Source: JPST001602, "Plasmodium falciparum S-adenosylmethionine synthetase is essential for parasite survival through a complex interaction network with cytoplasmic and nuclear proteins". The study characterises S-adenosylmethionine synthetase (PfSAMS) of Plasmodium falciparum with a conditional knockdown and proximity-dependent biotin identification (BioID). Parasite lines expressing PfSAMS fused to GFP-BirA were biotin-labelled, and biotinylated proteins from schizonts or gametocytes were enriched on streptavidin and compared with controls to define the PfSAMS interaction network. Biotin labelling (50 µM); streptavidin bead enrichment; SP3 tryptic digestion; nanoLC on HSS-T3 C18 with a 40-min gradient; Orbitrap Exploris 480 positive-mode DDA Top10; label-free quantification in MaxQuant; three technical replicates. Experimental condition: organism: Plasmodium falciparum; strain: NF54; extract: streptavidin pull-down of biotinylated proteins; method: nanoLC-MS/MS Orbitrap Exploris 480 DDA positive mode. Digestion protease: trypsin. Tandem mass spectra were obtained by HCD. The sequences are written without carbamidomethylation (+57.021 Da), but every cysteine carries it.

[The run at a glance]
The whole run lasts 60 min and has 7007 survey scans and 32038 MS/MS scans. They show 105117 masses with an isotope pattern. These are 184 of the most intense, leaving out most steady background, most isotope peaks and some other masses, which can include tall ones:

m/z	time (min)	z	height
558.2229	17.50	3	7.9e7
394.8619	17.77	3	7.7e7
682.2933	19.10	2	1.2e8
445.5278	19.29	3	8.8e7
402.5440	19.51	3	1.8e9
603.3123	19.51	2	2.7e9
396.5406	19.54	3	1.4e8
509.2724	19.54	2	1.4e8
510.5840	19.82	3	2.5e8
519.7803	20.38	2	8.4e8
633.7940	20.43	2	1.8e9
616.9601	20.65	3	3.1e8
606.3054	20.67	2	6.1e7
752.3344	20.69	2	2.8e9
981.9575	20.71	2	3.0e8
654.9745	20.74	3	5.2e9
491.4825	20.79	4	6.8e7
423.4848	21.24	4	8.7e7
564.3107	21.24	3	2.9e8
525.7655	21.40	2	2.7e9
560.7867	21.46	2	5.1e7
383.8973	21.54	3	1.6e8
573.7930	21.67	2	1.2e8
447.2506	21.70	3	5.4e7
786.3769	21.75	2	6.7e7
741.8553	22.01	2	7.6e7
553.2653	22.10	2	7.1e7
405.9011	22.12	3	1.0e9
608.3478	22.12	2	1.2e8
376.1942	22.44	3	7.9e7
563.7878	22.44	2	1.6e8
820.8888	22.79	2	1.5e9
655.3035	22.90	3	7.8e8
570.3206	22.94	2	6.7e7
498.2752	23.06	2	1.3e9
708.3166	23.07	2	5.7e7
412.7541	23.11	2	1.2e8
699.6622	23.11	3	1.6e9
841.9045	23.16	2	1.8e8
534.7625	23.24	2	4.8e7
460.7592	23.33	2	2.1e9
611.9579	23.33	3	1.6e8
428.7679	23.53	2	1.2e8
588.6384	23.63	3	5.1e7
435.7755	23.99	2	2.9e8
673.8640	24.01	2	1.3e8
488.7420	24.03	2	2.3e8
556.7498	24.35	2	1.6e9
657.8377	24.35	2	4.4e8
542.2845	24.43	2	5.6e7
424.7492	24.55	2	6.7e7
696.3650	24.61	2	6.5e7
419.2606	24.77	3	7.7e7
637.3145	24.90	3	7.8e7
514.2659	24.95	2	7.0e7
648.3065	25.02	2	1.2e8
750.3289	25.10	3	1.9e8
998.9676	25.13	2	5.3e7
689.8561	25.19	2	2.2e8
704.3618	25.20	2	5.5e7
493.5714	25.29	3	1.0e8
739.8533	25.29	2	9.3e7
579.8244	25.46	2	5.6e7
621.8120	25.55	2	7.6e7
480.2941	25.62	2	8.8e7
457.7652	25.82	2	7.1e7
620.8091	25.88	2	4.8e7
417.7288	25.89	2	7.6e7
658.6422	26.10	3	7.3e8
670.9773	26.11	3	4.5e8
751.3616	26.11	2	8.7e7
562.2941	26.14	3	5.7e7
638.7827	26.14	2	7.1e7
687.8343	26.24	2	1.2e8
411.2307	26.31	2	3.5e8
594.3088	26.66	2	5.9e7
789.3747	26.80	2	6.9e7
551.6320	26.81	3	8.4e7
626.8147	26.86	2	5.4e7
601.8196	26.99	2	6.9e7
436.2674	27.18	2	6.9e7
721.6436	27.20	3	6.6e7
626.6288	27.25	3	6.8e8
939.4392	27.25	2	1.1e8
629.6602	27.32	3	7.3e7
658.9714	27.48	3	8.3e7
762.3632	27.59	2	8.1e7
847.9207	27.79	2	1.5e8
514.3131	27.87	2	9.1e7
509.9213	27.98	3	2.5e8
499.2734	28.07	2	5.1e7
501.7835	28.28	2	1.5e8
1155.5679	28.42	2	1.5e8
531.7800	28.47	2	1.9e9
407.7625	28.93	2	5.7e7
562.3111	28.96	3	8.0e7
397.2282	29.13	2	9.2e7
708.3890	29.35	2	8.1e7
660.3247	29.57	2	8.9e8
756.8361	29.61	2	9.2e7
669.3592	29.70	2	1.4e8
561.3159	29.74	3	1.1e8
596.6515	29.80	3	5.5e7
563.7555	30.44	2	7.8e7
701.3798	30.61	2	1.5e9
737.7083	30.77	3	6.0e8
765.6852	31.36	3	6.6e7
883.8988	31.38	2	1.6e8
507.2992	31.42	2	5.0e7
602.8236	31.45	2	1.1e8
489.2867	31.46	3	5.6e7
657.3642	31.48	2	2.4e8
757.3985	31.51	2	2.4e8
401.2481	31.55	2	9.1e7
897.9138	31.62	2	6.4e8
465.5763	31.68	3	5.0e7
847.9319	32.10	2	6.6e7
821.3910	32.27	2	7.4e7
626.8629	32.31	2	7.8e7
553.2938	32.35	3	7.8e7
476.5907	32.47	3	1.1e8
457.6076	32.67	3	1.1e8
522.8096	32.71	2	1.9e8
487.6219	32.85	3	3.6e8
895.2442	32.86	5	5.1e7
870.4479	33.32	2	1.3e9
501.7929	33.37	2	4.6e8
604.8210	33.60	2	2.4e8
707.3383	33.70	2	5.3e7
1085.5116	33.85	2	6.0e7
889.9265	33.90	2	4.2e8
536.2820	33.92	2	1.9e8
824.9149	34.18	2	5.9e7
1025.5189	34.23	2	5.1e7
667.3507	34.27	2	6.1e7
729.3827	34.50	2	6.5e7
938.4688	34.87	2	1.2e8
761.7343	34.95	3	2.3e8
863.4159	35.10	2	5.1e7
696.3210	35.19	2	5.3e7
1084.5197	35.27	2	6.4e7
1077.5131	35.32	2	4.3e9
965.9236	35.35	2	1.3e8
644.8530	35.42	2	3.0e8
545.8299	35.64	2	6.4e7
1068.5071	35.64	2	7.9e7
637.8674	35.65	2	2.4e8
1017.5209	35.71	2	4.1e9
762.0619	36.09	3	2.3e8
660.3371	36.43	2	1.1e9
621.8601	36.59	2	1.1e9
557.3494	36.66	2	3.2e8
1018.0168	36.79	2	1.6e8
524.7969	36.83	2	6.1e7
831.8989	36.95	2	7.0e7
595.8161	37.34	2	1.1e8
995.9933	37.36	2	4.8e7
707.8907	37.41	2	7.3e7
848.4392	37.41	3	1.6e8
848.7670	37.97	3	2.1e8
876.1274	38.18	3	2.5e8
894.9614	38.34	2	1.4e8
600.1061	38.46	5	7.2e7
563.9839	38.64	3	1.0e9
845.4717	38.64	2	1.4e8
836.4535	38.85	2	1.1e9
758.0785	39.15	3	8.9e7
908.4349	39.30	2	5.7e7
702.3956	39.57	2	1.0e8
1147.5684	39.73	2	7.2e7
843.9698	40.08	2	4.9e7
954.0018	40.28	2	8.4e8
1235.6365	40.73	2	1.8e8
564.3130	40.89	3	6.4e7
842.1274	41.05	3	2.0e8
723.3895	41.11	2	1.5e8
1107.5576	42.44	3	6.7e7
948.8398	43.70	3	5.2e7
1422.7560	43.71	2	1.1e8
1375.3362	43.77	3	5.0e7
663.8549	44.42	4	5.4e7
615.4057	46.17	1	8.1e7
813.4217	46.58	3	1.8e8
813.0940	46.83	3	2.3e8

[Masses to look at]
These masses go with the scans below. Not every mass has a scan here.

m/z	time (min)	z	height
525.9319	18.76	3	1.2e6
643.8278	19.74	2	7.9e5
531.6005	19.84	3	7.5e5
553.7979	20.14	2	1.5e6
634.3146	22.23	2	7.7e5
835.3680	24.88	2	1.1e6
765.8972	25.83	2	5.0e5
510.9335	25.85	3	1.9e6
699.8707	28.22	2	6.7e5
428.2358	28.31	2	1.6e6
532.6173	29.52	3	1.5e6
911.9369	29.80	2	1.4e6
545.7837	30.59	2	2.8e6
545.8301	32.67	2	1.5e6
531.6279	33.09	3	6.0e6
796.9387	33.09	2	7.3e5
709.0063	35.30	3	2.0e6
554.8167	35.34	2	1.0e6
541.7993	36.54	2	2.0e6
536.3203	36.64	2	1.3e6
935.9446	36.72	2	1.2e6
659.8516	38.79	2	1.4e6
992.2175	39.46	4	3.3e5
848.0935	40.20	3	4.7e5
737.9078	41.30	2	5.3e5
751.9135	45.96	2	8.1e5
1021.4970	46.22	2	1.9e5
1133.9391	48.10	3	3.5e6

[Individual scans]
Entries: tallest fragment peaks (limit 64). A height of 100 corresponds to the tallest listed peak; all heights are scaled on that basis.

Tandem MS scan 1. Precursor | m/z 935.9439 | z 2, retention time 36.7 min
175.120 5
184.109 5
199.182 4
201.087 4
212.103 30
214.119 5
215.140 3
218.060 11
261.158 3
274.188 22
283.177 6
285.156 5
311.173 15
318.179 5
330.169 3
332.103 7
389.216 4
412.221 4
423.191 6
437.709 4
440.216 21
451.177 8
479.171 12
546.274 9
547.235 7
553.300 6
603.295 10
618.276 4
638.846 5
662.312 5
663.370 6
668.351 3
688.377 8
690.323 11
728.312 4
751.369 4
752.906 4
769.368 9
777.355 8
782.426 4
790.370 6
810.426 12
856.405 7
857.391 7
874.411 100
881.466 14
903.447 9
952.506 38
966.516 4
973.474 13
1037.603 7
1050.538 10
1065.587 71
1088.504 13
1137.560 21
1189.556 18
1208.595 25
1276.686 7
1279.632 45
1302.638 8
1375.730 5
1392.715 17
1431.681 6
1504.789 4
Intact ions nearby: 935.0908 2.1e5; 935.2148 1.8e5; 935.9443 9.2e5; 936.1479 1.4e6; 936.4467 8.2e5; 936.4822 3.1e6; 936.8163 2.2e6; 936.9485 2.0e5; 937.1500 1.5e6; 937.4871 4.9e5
Proposed sequence: GCNFIAASFIQSADDVR
Probability correct: 0.99
Fragment annotation:
y1 175.12
b2 218.06
y2 274.19
b3 332.10
y3 389.22
a4 451.18
b4 479.17
y6 662.31
y7 790.37
y8 903.45
y10 1137.56
y11 1208.60
y12 1279.63
y13 1392.72

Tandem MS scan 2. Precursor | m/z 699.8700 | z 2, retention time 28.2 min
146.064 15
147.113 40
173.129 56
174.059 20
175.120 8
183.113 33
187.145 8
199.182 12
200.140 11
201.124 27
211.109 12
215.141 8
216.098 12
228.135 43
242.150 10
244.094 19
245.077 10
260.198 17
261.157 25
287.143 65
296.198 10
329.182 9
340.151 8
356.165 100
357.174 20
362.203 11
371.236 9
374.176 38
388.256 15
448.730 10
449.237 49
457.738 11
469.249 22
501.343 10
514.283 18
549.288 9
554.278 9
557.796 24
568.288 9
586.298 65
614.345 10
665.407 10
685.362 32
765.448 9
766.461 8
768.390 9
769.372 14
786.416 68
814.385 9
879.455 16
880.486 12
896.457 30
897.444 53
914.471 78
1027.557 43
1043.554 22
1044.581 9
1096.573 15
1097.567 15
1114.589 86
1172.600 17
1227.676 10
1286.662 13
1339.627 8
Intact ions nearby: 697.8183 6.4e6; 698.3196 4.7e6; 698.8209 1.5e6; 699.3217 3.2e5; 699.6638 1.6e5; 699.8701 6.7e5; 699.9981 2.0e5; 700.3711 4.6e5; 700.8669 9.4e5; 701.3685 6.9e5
Proposed sequence: INEYNTYIQLK
Probability correct: 0.99
Fragment annotation:
y1 147.11
a2 200.14
b2-NH3 211.11
b2 228.14
y2 260.20
a3 329.18
b3-NH3 340.15
b3 357.17
y3 388.26
y4 501.34
y9++ 586.30
y6 765.45

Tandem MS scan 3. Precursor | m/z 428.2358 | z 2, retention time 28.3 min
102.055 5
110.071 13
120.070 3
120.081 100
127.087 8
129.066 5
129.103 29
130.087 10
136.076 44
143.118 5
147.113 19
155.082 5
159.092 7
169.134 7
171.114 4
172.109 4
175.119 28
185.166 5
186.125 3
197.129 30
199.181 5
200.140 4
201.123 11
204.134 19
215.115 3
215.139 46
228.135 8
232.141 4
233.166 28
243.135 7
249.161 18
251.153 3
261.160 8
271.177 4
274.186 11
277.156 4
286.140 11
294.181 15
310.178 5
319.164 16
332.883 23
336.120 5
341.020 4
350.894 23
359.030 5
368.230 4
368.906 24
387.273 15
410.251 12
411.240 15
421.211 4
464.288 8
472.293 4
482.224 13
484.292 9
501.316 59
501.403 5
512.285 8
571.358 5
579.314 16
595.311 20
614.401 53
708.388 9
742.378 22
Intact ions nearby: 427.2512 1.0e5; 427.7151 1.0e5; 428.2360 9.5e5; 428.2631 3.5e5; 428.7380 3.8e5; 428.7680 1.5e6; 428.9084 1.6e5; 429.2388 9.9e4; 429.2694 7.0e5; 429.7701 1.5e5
Proposed sequence: FLLYDGK
Probability correct: 0.80
Runners-up: IYDGLFK - 0.15
Fragment annotation for the first candidate:
imm. F 120.08
y1-H2O 129.10
y1-NH3 130.09
imm. Y 136.08
y1 147.11
y2-H2O 186.13
y2 204.13
a2 233.17
b2 261.16
y3 319.16
int(YDG) 336.12
y4 482.22
y5 595.31
y6 708.39

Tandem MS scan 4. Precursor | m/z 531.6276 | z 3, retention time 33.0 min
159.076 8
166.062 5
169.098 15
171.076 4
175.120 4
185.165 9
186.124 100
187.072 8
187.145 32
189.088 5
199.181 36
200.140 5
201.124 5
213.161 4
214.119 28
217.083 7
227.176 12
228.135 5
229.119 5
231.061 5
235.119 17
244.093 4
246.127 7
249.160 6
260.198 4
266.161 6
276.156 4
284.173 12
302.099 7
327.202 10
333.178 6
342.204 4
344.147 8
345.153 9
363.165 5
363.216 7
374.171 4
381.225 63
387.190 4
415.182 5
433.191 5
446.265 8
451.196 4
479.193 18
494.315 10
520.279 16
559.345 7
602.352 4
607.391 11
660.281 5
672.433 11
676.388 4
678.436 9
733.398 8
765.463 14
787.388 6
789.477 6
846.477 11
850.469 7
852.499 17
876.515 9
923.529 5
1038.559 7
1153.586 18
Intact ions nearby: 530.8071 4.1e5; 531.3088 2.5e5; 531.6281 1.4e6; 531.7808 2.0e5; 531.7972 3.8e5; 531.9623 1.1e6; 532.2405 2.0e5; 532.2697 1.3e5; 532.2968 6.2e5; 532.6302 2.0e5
Proposed sequence: NVLLDDASSALLPHK
Probability correct: 0.99
Fragment annotation:
int(AS) 159.08
int(VL-CO) 185.17
a2 186.12
int(DA) 187.07
int(LL-CO) 199.18
int(LD-CO) 201.12
int(VL) 213.16
b2 214.12
int(LL) 227.18
int(LD) 229.12
int(DD) 231.06
int(PH) 235.12
y2-H2O 266.16
y2 284.17
int(DDA) 302.10
b3 327.20
int(LLD) 342.20
int(LDD) 344.15
y3-H2O 363.22
y3 381.23
int(LDDA) 415.18
y4 494.32
y5 607.39
y6 678.44
y7 765.46
y8 852.50
y9 923.53
y10 1038.56
y11 1153.59

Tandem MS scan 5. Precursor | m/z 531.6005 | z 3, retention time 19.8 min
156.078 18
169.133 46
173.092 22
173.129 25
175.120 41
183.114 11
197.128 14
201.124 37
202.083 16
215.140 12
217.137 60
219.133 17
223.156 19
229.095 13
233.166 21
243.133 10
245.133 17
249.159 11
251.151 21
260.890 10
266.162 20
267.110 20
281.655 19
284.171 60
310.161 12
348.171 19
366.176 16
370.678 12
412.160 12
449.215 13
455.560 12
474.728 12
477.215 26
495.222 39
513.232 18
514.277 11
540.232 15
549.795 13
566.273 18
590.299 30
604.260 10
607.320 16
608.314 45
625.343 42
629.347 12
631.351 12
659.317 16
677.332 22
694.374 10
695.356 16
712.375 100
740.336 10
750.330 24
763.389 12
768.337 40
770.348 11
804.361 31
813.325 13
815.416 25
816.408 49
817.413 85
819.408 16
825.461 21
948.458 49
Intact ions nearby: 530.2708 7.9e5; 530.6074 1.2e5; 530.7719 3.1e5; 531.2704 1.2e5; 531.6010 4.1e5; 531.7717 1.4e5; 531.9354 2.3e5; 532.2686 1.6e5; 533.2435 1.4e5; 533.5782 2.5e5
Proposed sequence: EVHEICISNNIHK
Probability correct: 0.99
Fragment annotation:
a2 201.12
y2-H2O 266.16
y2 284.17
b3-H2O 348.17
b3 366.18
b4-H2O 477.22
b4 495.22
y9++ 549.80
b5-H2O 590.30
y5 625.34
y6-H2O 694.37
y6-NH3 695.36
y6 712.38
b6-H2O 750.33
b6 768.34
y7 825.46

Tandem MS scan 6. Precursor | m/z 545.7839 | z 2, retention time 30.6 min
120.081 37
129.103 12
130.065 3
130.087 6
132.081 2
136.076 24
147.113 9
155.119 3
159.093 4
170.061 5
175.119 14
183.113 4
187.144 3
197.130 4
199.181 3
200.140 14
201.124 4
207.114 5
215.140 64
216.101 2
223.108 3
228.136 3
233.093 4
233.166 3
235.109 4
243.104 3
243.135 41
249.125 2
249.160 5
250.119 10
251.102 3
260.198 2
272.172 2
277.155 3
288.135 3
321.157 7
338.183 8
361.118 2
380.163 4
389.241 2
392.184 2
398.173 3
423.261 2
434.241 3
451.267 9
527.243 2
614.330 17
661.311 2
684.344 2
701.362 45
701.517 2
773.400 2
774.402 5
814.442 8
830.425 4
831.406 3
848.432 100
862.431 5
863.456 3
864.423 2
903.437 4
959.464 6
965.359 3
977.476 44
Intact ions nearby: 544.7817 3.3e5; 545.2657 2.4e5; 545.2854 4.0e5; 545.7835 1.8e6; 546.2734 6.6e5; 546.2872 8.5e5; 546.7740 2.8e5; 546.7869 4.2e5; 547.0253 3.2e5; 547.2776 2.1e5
Proposed sequence: IEFSYIYR
Probability correct: 0.99
Fragment annotation:
imm. F 120.08
imm. Y 136.08
y1 175.12
int(FS-CO) 207.11
a2 215.14
int(SY-CO) 223.11
int(SY-H2O) 233.09
int(FS) 235.11
b2 243.14
int(YI-CO) 249.16
int(SY) 251.10
int(YI) 277.16
y2-NH3 321.16
y2 338.18
int(FSY-H2O) 380.16
int(FSY) 398.17
y3-NH3 434.24
y3 451.27
y4 614.33
y5 701.36
y6-H2O 830.43
y6-NH3 831.41
y6 848.43
y7-H2O 959.46
y7 977.48

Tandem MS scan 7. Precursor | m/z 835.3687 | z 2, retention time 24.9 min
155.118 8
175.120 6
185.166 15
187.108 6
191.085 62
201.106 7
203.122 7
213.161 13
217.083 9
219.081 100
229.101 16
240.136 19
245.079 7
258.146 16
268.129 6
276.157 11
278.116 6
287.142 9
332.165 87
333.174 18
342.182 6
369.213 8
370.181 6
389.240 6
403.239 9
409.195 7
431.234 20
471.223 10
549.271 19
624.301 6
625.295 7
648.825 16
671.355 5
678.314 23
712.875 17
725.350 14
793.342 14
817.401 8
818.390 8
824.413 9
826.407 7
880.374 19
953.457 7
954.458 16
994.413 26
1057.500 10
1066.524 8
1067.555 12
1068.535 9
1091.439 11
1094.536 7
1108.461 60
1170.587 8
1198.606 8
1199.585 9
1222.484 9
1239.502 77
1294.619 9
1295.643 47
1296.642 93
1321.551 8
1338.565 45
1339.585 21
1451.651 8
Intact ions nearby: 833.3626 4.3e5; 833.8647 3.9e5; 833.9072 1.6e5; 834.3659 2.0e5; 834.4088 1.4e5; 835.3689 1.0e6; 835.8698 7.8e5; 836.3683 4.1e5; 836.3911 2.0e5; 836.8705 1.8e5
Proposed sequence: SMIVMNNSDECIEK
Probability correct: 0.99
Fragment annotation:
int(IV-CO) 185.17
a2 191.09
int(IV) 213.16
int(DE-CO) 217.08
b2 219.08
int(DE) 245.08
y2-H2O 258.15
y2 276.16
b3 332.17
y3 389.24
a4 403.24
b4 431.23
y4 549.27
y5 678.31
y6 793.34
y7 880.37
y8 994.41
y9-NH3 1091.44
y9 1108.46
y10-NH3 1222.48
y10 1239.50
y11-NH3 1321.55
y11 1338.57
y12 1451.65

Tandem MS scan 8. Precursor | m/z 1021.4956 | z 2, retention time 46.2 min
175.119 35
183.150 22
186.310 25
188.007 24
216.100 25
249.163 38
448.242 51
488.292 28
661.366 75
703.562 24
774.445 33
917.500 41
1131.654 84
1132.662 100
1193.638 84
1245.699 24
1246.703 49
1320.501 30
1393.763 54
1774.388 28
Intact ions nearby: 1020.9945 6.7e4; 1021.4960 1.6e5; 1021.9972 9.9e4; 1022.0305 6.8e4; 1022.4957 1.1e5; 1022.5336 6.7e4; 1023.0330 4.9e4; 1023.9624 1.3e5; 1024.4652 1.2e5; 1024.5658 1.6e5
Proposed sequence: EEYENMNPFLIPEIFR isolated at M+1
Probability correct: 0.90
Fragment annotation:
y1 175.12
y5 661.37
y6 774.45
y9 1131.65
y9 13C 1132.66
y10 1245.70
y10 13C 1246.70

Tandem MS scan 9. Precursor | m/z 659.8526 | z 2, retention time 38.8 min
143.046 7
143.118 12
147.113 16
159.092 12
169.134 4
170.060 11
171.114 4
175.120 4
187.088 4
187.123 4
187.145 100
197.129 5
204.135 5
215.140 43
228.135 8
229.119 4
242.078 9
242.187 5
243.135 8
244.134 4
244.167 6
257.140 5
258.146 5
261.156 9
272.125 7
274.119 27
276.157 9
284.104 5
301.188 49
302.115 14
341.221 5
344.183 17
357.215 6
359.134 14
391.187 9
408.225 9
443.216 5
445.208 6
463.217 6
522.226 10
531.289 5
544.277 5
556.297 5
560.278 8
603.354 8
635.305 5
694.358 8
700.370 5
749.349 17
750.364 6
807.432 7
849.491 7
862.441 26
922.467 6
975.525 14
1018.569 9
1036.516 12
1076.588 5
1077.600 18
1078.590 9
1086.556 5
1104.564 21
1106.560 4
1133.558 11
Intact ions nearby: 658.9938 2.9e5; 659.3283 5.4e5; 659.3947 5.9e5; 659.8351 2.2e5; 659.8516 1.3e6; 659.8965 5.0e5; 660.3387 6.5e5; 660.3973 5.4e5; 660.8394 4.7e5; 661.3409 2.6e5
Proposed sequence: TLEILNLMDEK
Probability correct: 0.99
Fragment annotation:
y1 147.11
a2 187.15
b2-H2O 197.13
b2 215.14
int(LN) 228.14
int(LE) 243.14
y2-H2O 258.15
y2 276.16
int(ILN) 341.22
b3 344.18
y3 391.19
y4 522.23
y9-NH3++ 544.28
y5 635.31
y6 749.35
y7 862.44
y8 975.53
y9-H2O 1086.56
y9 1104.56

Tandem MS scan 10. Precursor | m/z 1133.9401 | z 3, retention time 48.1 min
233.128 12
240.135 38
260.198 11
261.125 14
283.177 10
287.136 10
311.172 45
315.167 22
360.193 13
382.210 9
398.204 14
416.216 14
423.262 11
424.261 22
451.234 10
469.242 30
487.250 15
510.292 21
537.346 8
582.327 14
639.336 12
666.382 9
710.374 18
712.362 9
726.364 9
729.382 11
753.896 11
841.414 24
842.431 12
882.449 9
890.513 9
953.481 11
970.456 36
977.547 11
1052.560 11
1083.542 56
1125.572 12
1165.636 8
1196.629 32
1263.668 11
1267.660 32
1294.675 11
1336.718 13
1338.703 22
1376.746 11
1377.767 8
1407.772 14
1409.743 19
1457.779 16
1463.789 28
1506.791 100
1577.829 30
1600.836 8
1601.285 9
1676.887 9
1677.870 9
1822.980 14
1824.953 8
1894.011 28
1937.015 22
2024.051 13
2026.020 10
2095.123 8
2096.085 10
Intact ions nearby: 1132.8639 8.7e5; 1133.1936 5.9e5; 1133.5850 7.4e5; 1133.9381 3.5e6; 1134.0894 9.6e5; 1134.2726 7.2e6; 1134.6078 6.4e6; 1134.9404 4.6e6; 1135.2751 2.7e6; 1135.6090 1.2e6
Proposed sequence: TVNTALEIVNLHASPYVAPAAAIIEMAESYLK
Probability correct: 0.99
Fragment annotation:
int(PY-CO) 233.13
int(APA) 240.14
y2 260.20
int(PY) 261.13
int(NTA) 287.14
int(APAA) 311.17
b3 315.17
int(PYV) 360.19
b4-H2O 398.20
b4 416.22
y3 423.26
b5-H2O 469.24
b5 487.25
y4 510.29
b6-H2O 582.33
y5 639.34
y6 710.37
b7-NH3 712.36
b7 729.38
y14++ 753.90
y7 841.41
y8 970.46
y9 1083.54
y10 1196.63
y11 1267.66
b26-H2O++ 1336.72
y12 1338.70
b13 1376.75
y13 1409.74
b14 1463.79
y14 1506.79
y15 1577.83
y16 1676.89
b17 1822.98
b18 1894.01
y18 1937.02
y19 2024.05

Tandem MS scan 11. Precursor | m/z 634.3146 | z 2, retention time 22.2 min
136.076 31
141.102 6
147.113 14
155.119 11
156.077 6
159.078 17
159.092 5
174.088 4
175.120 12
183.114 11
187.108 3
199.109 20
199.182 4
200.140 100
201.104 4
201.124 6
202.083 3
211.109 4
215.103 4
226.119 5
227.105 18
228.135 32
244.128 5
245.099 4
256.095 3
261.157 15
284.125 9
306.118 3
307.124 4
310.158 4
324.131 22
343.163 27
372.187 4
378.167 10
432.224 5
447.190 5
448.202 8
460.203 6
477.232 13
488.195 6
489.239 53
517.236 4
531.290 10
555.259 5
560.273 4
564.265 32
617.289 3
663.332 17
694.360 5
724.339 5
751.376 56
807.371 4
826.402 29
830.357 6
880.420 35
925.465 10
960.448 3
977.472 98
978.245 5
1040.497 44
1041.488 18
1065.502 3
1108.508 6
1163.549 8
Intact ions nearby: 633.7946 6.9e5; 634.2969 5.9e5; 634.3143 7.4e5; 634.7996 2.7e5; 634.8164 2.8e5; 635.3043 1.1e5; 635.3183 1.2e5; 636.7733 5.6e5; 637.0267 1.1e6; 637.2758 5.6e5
Proposed sequence: NIDVYVSSENK
Probability correct: 0.99
Fragment annotation:
imm. Y 136.08
y1 147.11
int(VS) 187.11
a2 200.14
b2-NH3 211.11
int(DV) 215.10
b2 228.14
y2-NH3 244.13
y2 261.16
b3 343.16
y3-H2O 372.19
int(DVY) 378.17
y4-NH3 460.20
y4 477.23
y5 564.27
y6 663.33
y7 826.40
y8 925.47
y9 1040.50
Further peaks fit a co-eluting peptide: SAMPEGYVQER, charge 2, m/z 633.80; its peaks: b2 159.08, y1 175.12, y3 432.22, y4 531.29, y6 751.38, y7 880.42, y8 977.47, y9 1108.51

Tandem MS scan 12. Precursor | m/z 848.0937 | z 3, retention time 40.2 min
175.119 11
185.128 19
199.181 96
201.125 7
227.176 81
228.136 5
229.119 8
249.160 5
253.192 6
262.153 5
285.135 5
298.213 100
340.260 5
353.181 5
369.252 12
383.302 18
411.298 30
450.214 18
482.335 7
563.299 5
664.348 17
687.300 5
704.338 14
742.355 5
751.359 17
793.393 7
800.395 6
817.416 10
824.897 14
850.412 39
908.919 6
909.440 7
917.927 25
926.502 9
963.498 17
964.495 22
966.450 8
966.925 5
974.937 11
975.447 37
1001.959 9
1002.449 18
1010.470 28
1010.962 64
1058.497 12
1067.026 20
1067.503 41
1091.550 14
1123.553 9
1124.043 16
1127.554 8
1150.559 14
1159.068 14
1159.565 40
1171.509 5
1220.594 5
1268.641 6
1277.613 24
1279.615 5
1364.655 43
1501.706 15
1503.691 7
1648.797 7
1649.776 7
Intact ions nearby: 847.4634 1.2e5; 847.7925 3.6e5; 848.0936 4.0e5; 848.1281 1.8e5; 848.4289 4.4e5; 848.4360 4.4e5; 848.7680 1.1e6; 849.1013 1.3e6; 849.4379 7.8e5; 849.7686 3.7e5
Proposed sequence: KNEVNLLDINDFYFLNNTNNK
Probability correct: 0.90
Fragment annotation:
y6-NH3 687.30
y6 704.34
y7-NH3 800.40
y7 817.42
b8 926.50
y8 964.50
y9 1127.55
y19++ 1150.56
b11 1268.64
y12 1503.69

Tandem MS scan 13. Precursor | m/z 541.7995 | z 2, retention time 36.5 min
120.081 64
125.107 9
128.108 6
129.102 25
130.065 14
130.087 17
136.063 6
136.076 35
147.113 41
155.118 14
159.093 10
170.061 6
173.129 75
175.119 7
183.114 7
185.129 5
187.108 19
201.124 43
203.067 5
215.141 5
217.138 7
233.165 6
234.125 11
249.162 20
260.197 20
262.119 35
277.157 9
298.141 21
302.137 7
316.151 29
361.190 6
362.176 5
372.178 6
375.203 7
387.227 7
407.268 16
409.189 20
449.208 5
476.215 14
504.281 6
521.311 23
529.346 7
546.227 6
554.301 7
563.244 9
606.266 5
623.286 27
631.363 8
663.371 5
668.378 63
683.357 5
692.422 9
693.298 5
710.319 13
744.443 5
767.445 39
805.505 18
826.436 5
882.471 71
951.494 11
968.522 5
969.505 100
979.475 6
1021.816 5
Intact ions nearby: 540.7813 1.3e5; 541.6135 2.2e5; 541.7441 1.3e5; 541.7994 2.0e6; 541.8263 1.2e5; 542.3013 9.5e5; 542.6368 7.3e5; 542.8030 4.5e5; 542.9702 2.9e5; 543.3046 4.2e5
Proposed sequence: LSDVFNFIK
Probability correct: 0.99
Fragment annotation:
imm. F 120.08
y1-H2O 129.10
y1-NH3 130.09
y1 147.11
a2 173.13
b2-H2O 183.11
b2 201.12
int(SD) 203.07
int(FN-CO) 234.13
y2 260.20
int(FN) 262.12
b3-H2O 298.14
int(SDV) 302.14
b3 316.15
int(VFN) 361.19
int(NFI) 375.20
y3 407.27
int(FNF) 409.19
int(DVFN) 476.22
y4-NH3 504.28
y4 521.31
y5 668.38
y6 767.45
y7 882.47
y8-H2O 951.49
y8 969.51

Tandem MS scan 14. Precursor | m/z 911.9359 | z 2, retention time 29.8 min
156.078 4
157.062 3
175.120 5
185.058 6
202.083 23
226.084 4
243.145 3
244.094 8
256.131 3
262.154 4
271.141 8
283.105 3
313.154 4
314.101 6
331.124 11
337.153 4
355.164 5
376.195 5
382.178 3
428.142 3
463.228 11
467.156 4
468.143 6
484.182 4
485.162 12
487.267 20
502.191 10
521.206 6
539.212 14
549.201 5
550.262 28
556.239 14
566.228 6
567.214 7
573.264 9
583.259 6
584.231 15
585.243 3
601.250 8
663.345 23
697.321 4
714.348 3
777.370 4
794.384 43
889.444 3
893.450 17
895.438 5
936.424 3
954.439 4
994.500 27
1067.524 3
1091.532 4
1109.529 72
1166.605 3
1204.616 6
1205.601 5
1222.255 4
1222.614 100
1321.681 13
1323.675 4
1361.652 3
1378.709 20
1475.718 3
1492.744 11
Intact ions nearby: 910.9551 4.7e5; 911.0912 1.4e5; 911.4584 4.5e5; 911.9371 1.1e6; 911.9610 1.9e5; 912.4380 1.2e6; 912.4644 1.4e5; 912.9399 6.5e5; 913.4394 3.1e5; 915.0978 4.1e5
Proposed sequence: SNENGVIDTVMLSSNSR
Probability correct: 0.99
Fragment annotation:
y1 175.12
b2-NH3 185.06
b2 202.08
int(NE-H2O) 226.08
int(NE) 244.09
y2 262.15
int(NGV) 271.14
b3-NH3 314.10
b3 331.12
y3 376.20
b4-NH3 428.14
y4 463.23
b5-H2O 484.18
b5-NH3 485.16
b5 502.19
y5 550.26
b6-NH3 584.23
y6 663.35
b7-NH3 697.32
b7 714.35
y7 794.38
y8 893.45
y9 994.50
y10 1109.53
y11 1222.61
y12 1321.68
y13 1378.71
y14-NH3 1475.72
y14 1492.74

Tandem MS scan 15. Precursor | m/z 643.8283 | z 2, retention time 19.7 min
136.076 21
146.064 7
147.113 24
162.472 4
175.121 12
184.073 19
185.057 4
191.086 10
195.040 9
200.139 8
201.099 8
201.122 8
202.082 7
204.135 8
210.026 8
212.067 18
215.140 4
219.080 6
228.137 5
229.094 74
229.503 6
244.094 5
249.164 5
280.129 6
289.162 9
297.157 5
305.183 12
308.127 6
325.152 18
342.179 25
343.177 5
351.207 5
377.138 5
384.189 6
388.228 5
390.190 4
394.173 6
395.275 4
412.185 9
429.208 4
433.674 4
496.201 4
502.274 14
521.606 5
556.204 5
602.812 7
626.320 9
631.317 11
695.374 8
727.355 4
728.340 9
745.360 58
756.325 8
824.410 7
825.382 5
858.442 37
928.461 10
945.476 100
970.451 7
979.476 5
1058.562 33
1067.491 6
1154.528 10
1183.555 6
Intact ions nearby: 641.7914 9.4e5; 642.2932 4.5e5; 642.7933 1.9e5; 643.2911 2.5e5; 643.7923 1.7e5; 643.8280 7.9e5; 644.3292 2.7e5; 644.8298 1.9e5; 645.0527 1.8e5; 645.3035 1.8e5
Proposed sequence: NNLSINENVNR
Probability correct: 0.99
Fragment annotation:
y1 175.12
a2 201.10
int(LS) 201.12
b2-NH3 212.07
b2 229.09
int(NE) 244.09
y2 289.16
b3-NH3 325.15
b3 342.18
y3 388.23
b4-NH3 412.19
b4 429.21
y4 502.27
y5 631.32
y6-H2O 727.36
y6-NH3 728.34
y6 745.36
y7 858.44
y8 945.48
y9 1058.56

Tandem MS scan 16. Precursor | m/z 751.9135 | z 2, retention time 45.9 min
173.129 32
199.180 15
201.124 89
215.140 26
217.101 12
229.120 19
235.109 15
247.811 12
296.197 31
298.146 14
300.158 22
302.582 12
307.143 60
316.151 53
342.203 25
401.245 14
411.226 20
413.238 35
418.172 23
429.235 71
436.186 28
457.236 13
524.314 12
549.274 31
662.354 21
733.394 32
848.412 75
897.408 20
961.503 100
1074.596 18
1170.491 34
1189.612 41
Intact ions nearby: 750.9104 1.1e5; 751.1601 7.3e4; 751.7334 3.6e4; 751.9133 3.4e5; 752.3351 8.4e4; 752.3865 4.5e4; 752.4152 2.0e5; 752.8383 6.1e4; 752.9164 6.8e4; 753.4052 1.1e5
Proposed sequence: LSLDIIDAIIECK
Probability correct: 0.99
Fragment annotation:
a2 173.13
b2 201.12
int(LD) 229.12
b3-H2O 296.20
int(IDA) 300.16
y2 307.14
int(SLD) 316.15
int(LDI) 342.20
b4-H2O 411.23
int(IIDA) 413.24
y3-H2O 418.17
b4 429.24
y3 436.19
b5-H2O 524.31
y4 549.27
y5 662.35
y6 733.39
y7 848.41
y8 961.50
y9 1074.60
y10 1189.61

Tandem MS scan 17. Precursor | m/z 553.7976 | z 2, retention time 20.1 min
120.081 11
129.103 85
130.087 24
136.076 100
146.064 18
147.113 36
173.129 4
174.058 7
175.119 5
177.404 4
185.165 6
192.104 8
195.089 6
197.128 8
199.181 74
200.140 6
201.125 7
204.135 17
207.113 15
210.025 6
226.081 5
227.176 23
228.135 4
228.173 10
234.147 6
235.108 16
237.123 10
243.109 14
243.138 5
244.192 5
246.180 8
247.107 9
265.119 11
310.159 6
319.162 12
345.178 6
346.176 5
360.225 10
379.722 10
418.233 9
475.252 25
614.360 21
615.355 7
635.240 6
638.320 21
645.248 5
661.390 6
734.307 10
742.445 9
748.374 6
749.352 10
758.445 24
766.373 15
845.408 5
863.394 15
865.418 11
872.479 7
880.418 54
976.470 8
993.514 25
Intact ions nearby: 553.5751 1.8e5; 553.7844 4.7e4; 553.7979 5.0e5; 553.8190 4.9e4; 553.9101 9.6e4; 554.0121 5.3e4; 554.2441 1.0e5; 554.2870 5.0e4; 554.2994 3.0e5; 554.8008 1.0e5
Proposed sequence: ILNQYDNVK
Probability correct: 0.99
Fragment annotation:
y1-H2O 129.10
y1-NH3 130.09
imm. Y 136.08
y1 147.11
a2 199.18
int(LN-CO) 200.14
b2 227.18
int(LN) 228.14
y2-H2O 228.17
int(NQ) 243.11
y2 246.18
y3 360.23
y4 475.25
y5 638.32
y6-NH3 749.35
y6 766.37
y7-NH3 863.39
y7 880.42
y8-NH3 976.47

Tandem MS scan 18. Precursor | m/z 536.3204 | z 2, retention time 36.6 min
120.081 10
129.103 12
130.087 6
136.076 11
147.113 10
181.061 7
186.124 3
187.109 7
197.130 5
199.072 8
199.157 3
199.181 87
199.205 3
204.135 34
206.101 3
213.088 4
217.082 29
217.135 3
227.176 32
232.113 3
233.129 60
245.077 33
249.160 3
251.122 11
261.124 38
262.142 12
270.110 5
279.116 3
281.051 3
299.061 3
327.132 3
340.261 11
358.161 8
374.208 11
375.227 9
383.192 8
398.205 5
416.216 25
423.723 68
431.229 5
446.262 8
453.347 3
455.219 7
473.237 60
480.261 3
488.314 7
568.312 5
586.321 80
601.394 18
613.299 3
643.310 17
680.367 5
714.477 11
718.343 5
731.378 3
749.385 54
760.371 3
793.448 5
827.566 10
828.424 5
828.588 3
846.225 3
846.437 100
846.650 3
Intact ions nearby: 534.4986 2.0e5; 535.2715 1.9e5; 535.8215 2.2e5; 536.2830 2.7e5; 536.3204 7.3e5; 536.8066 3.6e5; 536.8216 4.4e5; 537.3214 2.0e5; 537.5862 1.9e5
Proposed sequence: DELILLIDK
Probability correct: 0.90
Fragment annotation:
y1-H2O 129.10
y1-NH3 130.09
y1 147.11
a2 217.08
b2 245.08
y2 262.14
b3 358.16
y3 375.23
y4 488.31
y5 601.39
y6 714.48
y7 827.57

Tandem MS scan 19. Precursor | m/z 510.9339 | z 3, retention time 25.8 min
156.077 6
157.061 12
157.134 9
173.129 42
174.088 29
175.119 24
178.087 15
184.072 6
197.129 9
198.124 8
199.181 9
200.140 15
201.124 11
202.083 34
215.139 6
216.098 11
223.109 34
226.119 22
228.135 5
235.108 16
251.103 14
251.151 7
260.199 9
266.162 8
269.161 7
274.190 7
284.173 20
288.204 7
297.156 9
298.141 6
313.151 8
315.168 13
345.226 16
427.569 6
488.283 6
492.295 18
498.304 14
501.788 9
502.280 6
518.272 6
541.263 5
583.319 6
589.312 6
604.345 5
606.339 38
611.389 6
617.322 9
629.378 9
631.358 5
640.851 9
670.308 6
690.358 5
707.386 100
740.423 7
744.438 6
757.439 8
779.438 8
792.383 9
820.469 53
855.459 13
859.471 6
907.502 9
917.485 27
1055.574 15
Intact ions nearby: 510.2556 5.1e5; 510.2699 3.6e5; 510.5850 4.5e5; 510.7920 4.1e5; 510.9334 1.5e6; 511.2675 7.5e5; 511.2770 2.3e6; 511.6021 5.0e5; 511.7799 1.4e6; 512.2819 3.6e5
Proposed sequence: YSPQSIDELTIHK
Probability correct: 0.99
Fragment annotation:
a2 223.11
b2 251.10
y2-H2O 266.16
y2 284.17
y11+++ 427.57
y4 498.30
y10-H2O++ 583.32
y5 611.39
y11++ 640.85
y7 855.46
y9 1055.57
Further peaks fit a co-eluting peptide: NSLTNFAVR, charge 2, m/z 511.28; its peaks: y1 175.12, b2 202.08, y2 274.19, b3 315.17, y3 345.23, y4 492.30, y5 606.34, y6 707.39, y7 820.47, y8 907.50

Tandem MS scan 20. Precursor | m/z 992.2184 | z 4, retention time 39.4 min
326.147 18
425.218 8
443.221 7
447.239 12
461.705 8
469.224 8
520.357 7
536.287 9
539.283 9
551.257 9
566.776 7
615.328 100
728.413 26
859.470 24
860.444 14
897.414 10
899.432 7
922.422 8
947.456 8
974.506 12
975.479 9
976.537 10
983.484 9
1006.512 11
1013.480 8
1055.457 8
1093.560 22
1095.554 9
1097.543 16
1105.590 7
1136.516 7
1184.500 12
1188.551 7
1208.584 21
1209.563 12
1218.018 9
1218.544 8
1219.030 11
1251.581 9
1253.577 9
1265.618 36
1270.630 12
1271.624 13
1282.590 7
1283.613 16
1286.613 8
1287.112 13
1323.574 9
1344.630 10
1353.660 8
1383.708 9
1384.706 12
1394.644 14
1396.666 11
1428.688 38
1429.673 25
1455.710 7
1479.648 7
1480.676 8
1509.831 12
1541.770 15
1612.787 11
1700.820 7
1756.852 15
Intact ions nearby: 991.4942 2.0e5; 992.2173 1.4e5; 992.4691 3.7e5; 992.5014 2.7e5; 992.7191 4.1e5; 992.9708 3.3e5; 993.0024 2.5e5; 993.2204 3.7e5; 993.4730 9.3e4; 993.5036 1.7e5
Proposed sequence: PIPNNPGAGENAFDPVFVKDDDGYDLDSFMIPAHYK
Probability correct: 0.90
Fragment annotation:
int(PNN) 326.15
y3 447.24
int(PAHY) 469.22
b5 536.29
int(PNNPGA) 551.26
y5 615.33
y6 728.41
b10 947.46
y8 1006.51
y9 1093.56
y20++ 1188.55
y10 1208.58
y22++ 1286.61
y22++ 13C 1287.11
b14 1394.64
b28++ 1480.68

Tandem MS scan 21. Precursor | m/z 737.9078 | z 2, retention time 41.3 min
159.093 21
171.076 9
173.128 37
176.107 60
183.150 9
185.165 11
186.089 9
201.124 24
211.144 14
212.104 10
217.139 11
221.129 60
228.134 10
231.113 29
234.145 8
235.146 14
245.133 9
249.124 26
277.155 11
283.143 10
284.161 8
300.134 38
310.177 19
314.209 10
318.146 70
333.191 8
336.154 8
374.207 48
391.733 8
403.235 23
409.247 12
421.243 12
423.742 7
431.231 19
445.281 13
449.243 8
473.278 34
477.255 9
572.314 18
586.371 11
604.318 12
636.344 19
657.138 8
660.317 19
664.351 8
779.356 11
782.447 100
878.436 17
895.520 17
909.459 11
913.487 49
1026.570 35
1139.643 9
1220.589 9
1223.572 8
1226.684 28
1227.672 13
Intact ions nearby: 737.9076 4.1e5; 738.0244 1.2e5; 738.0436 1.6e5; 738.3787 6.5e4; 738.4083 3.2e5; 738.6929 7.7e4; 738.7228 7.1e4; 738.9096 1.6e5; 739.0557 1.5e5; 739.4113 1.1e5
Proposed sequence: FTSIIMPLYVYK
Probability correct: 0.99
Fragment annotation:
int(SI-CO) 173.13
int(PL-CO) 183.15
int(SI) 201.12
int(PL) 211.14
int(IM-CO) 217.14
a2 221.13
b2-H2O 231.11
int(IM) 245.13
b2 249.12
int(LY) 277.16
y2 310.18
int(SII) 314.21
b3-H2O 318.15
b3 336.15
int(PLY) 374.21
y6++ 391.73
y3 409.25
a4 421.24
b4-H2O 431.23
b4 449.24
int(PLYV) 473.28
y4 572.31
int(PLYVY) 636.34
y6 782.45
y7 913.49
y8 1026.57
y9 1139.64
y10 1226.68

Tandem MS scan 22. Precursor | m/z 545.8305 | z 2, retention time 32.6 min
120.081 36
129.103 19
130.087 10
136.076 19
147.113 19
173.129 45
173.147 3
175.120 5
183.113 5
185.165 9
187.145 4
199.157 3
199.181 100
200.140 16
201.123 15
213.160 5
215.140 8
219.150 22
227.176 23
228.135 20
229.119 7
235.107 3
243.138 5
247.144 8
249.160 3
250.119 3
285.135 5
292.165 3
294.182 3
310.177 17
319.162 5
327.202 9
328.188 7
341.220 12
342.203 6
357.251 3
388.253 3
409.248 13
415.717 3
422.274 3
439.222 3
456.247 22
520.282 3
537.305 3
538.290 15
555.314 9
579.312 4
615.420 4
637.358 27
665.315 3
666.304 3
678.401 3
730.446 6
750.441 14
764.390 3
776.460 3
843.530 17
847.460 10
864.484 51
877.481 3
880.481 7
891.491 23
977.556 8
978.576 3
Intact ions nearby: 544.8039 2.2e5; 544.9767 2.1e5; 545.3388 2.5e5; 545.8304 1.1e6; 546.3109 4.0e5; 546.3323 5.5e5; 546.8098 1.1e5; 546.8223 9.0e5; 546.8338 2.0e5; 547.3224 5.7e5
Proposed sequence: LINIVEVYK
Probability correct: 0.99
Fragment annotation:
y1-H2O 129.10
y1-NH3 130.09
imm. Y 136.08
y1 147.11
int(IV-CO) 185.17
a2 199.18
int(IN-CO) 200.14
int(VE-CO) 201.12
int(IV) 213.16
b2 227.18
int(IN) 228.14
int(VE) 229.12
y2-H2O 292.17
y2 310.18
int(NIV) 327.20
int(VEV) 328.19
b3 341.22
int(IVE) 342.20
y3 409.25
int(NIVE) 456.25
y4-H2O 520.28
y4 538.29
y5 637.36
y6 750.44
y7-NH3 847.46
y7 864.48

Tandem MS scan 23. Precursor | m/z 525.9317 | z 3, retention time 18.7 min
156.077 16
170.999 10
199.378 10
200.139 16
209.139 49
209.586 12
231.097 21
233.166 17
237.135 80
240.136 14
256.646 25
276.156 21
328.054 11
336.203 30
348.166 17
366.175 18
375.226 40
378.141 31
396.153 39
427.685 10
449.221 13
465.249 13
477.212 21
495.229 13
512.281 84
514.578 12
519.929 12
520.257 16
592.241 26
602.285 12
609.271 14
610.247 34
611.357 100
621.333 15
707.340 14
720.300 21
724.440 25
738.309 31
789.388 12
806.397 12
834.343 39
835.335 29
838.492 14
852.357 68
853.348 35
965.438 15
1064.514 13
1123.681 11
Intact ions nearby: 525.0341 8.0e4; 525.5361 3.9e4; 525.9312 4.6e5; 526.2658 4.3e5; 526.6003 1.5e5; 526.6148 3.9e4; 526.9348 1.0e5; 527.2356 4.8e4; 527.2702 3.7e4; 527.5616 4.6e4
Proposed sequence: EEHVDQNIVHVEK
Probability correct: 0.99
Fragment annotation:
int(HV-CO) 209.14
a2 231.10
int(HV) 237.14
y4++ 256.65
y2 276.16
int(VHV) 336.20
y3 375.23
b3-H2O 378.14
b3 396.15
int(VHVE) 465.25
b4-H2O 477.21
b4 495.23
y4 512.28
precursor-H2O+++ 519.93
precursor-NH3+++ 520.26
b5-H2O 592.24
b5 610.25
y5 611.36
b6-H2O 720.30
y6 724.44
b6 738.31
b7-H2O 834.34
b7-NH3 835.34
y7 838.49
b7 852.36
b8 965.44
b9 1064.51

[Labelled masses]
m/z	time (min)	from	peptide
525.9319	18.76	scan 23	EEHVDQNIVHVEK
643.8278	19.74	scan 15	NNLSINENVNR
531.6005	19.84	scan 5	EVHEICISNNIHK
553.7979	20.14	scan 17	ILNQYDNVK
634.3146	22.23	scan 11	NIDVYVSSENK
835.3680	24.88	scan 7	SMIVMNNSDECIEK
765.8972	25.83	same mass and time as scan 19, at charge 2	YSPQSIDELTIHK
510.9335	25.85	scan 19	YSPQSIDELTIHK
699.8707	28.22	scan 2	INEYNTYIQLK
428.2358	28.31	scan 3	FLLYDGK (uncertain)
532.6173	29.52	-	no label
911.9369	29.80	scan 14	SNENGVIDTVMLSSNSR
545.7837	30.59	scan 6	IEFSYIYR
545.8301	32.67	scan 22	LINIVEVYK
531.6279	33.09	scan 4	NVLLDDASSALLPHK
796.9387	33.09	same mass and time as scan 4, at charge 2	NVLLDDASSALLPHK
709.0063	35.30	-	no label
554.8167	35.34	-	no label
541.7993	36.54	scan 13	LSDVFNFIK
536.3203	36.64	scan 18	DELILLIDK
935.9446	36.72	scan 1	GCNFIAASFIQSADDVR
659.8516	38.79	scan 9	TLEILNLMDEK
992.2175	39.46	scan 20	PIPNNPGAGENAFDPVFVKDDDGYDLDSFMIPAHYK
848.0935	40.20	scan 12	KNEVNLLDINDFYFLNNTNNK
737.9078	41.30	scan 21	FTSIIMPLYVYK
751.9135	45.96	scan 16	LSLDIIDAIIECK
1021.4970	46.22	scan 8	EEYENMNPFLIPEIFR isolated at M+1
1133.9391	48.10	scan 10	TVNTALEIVNLHASPYVAPAAAIIEMAESYLK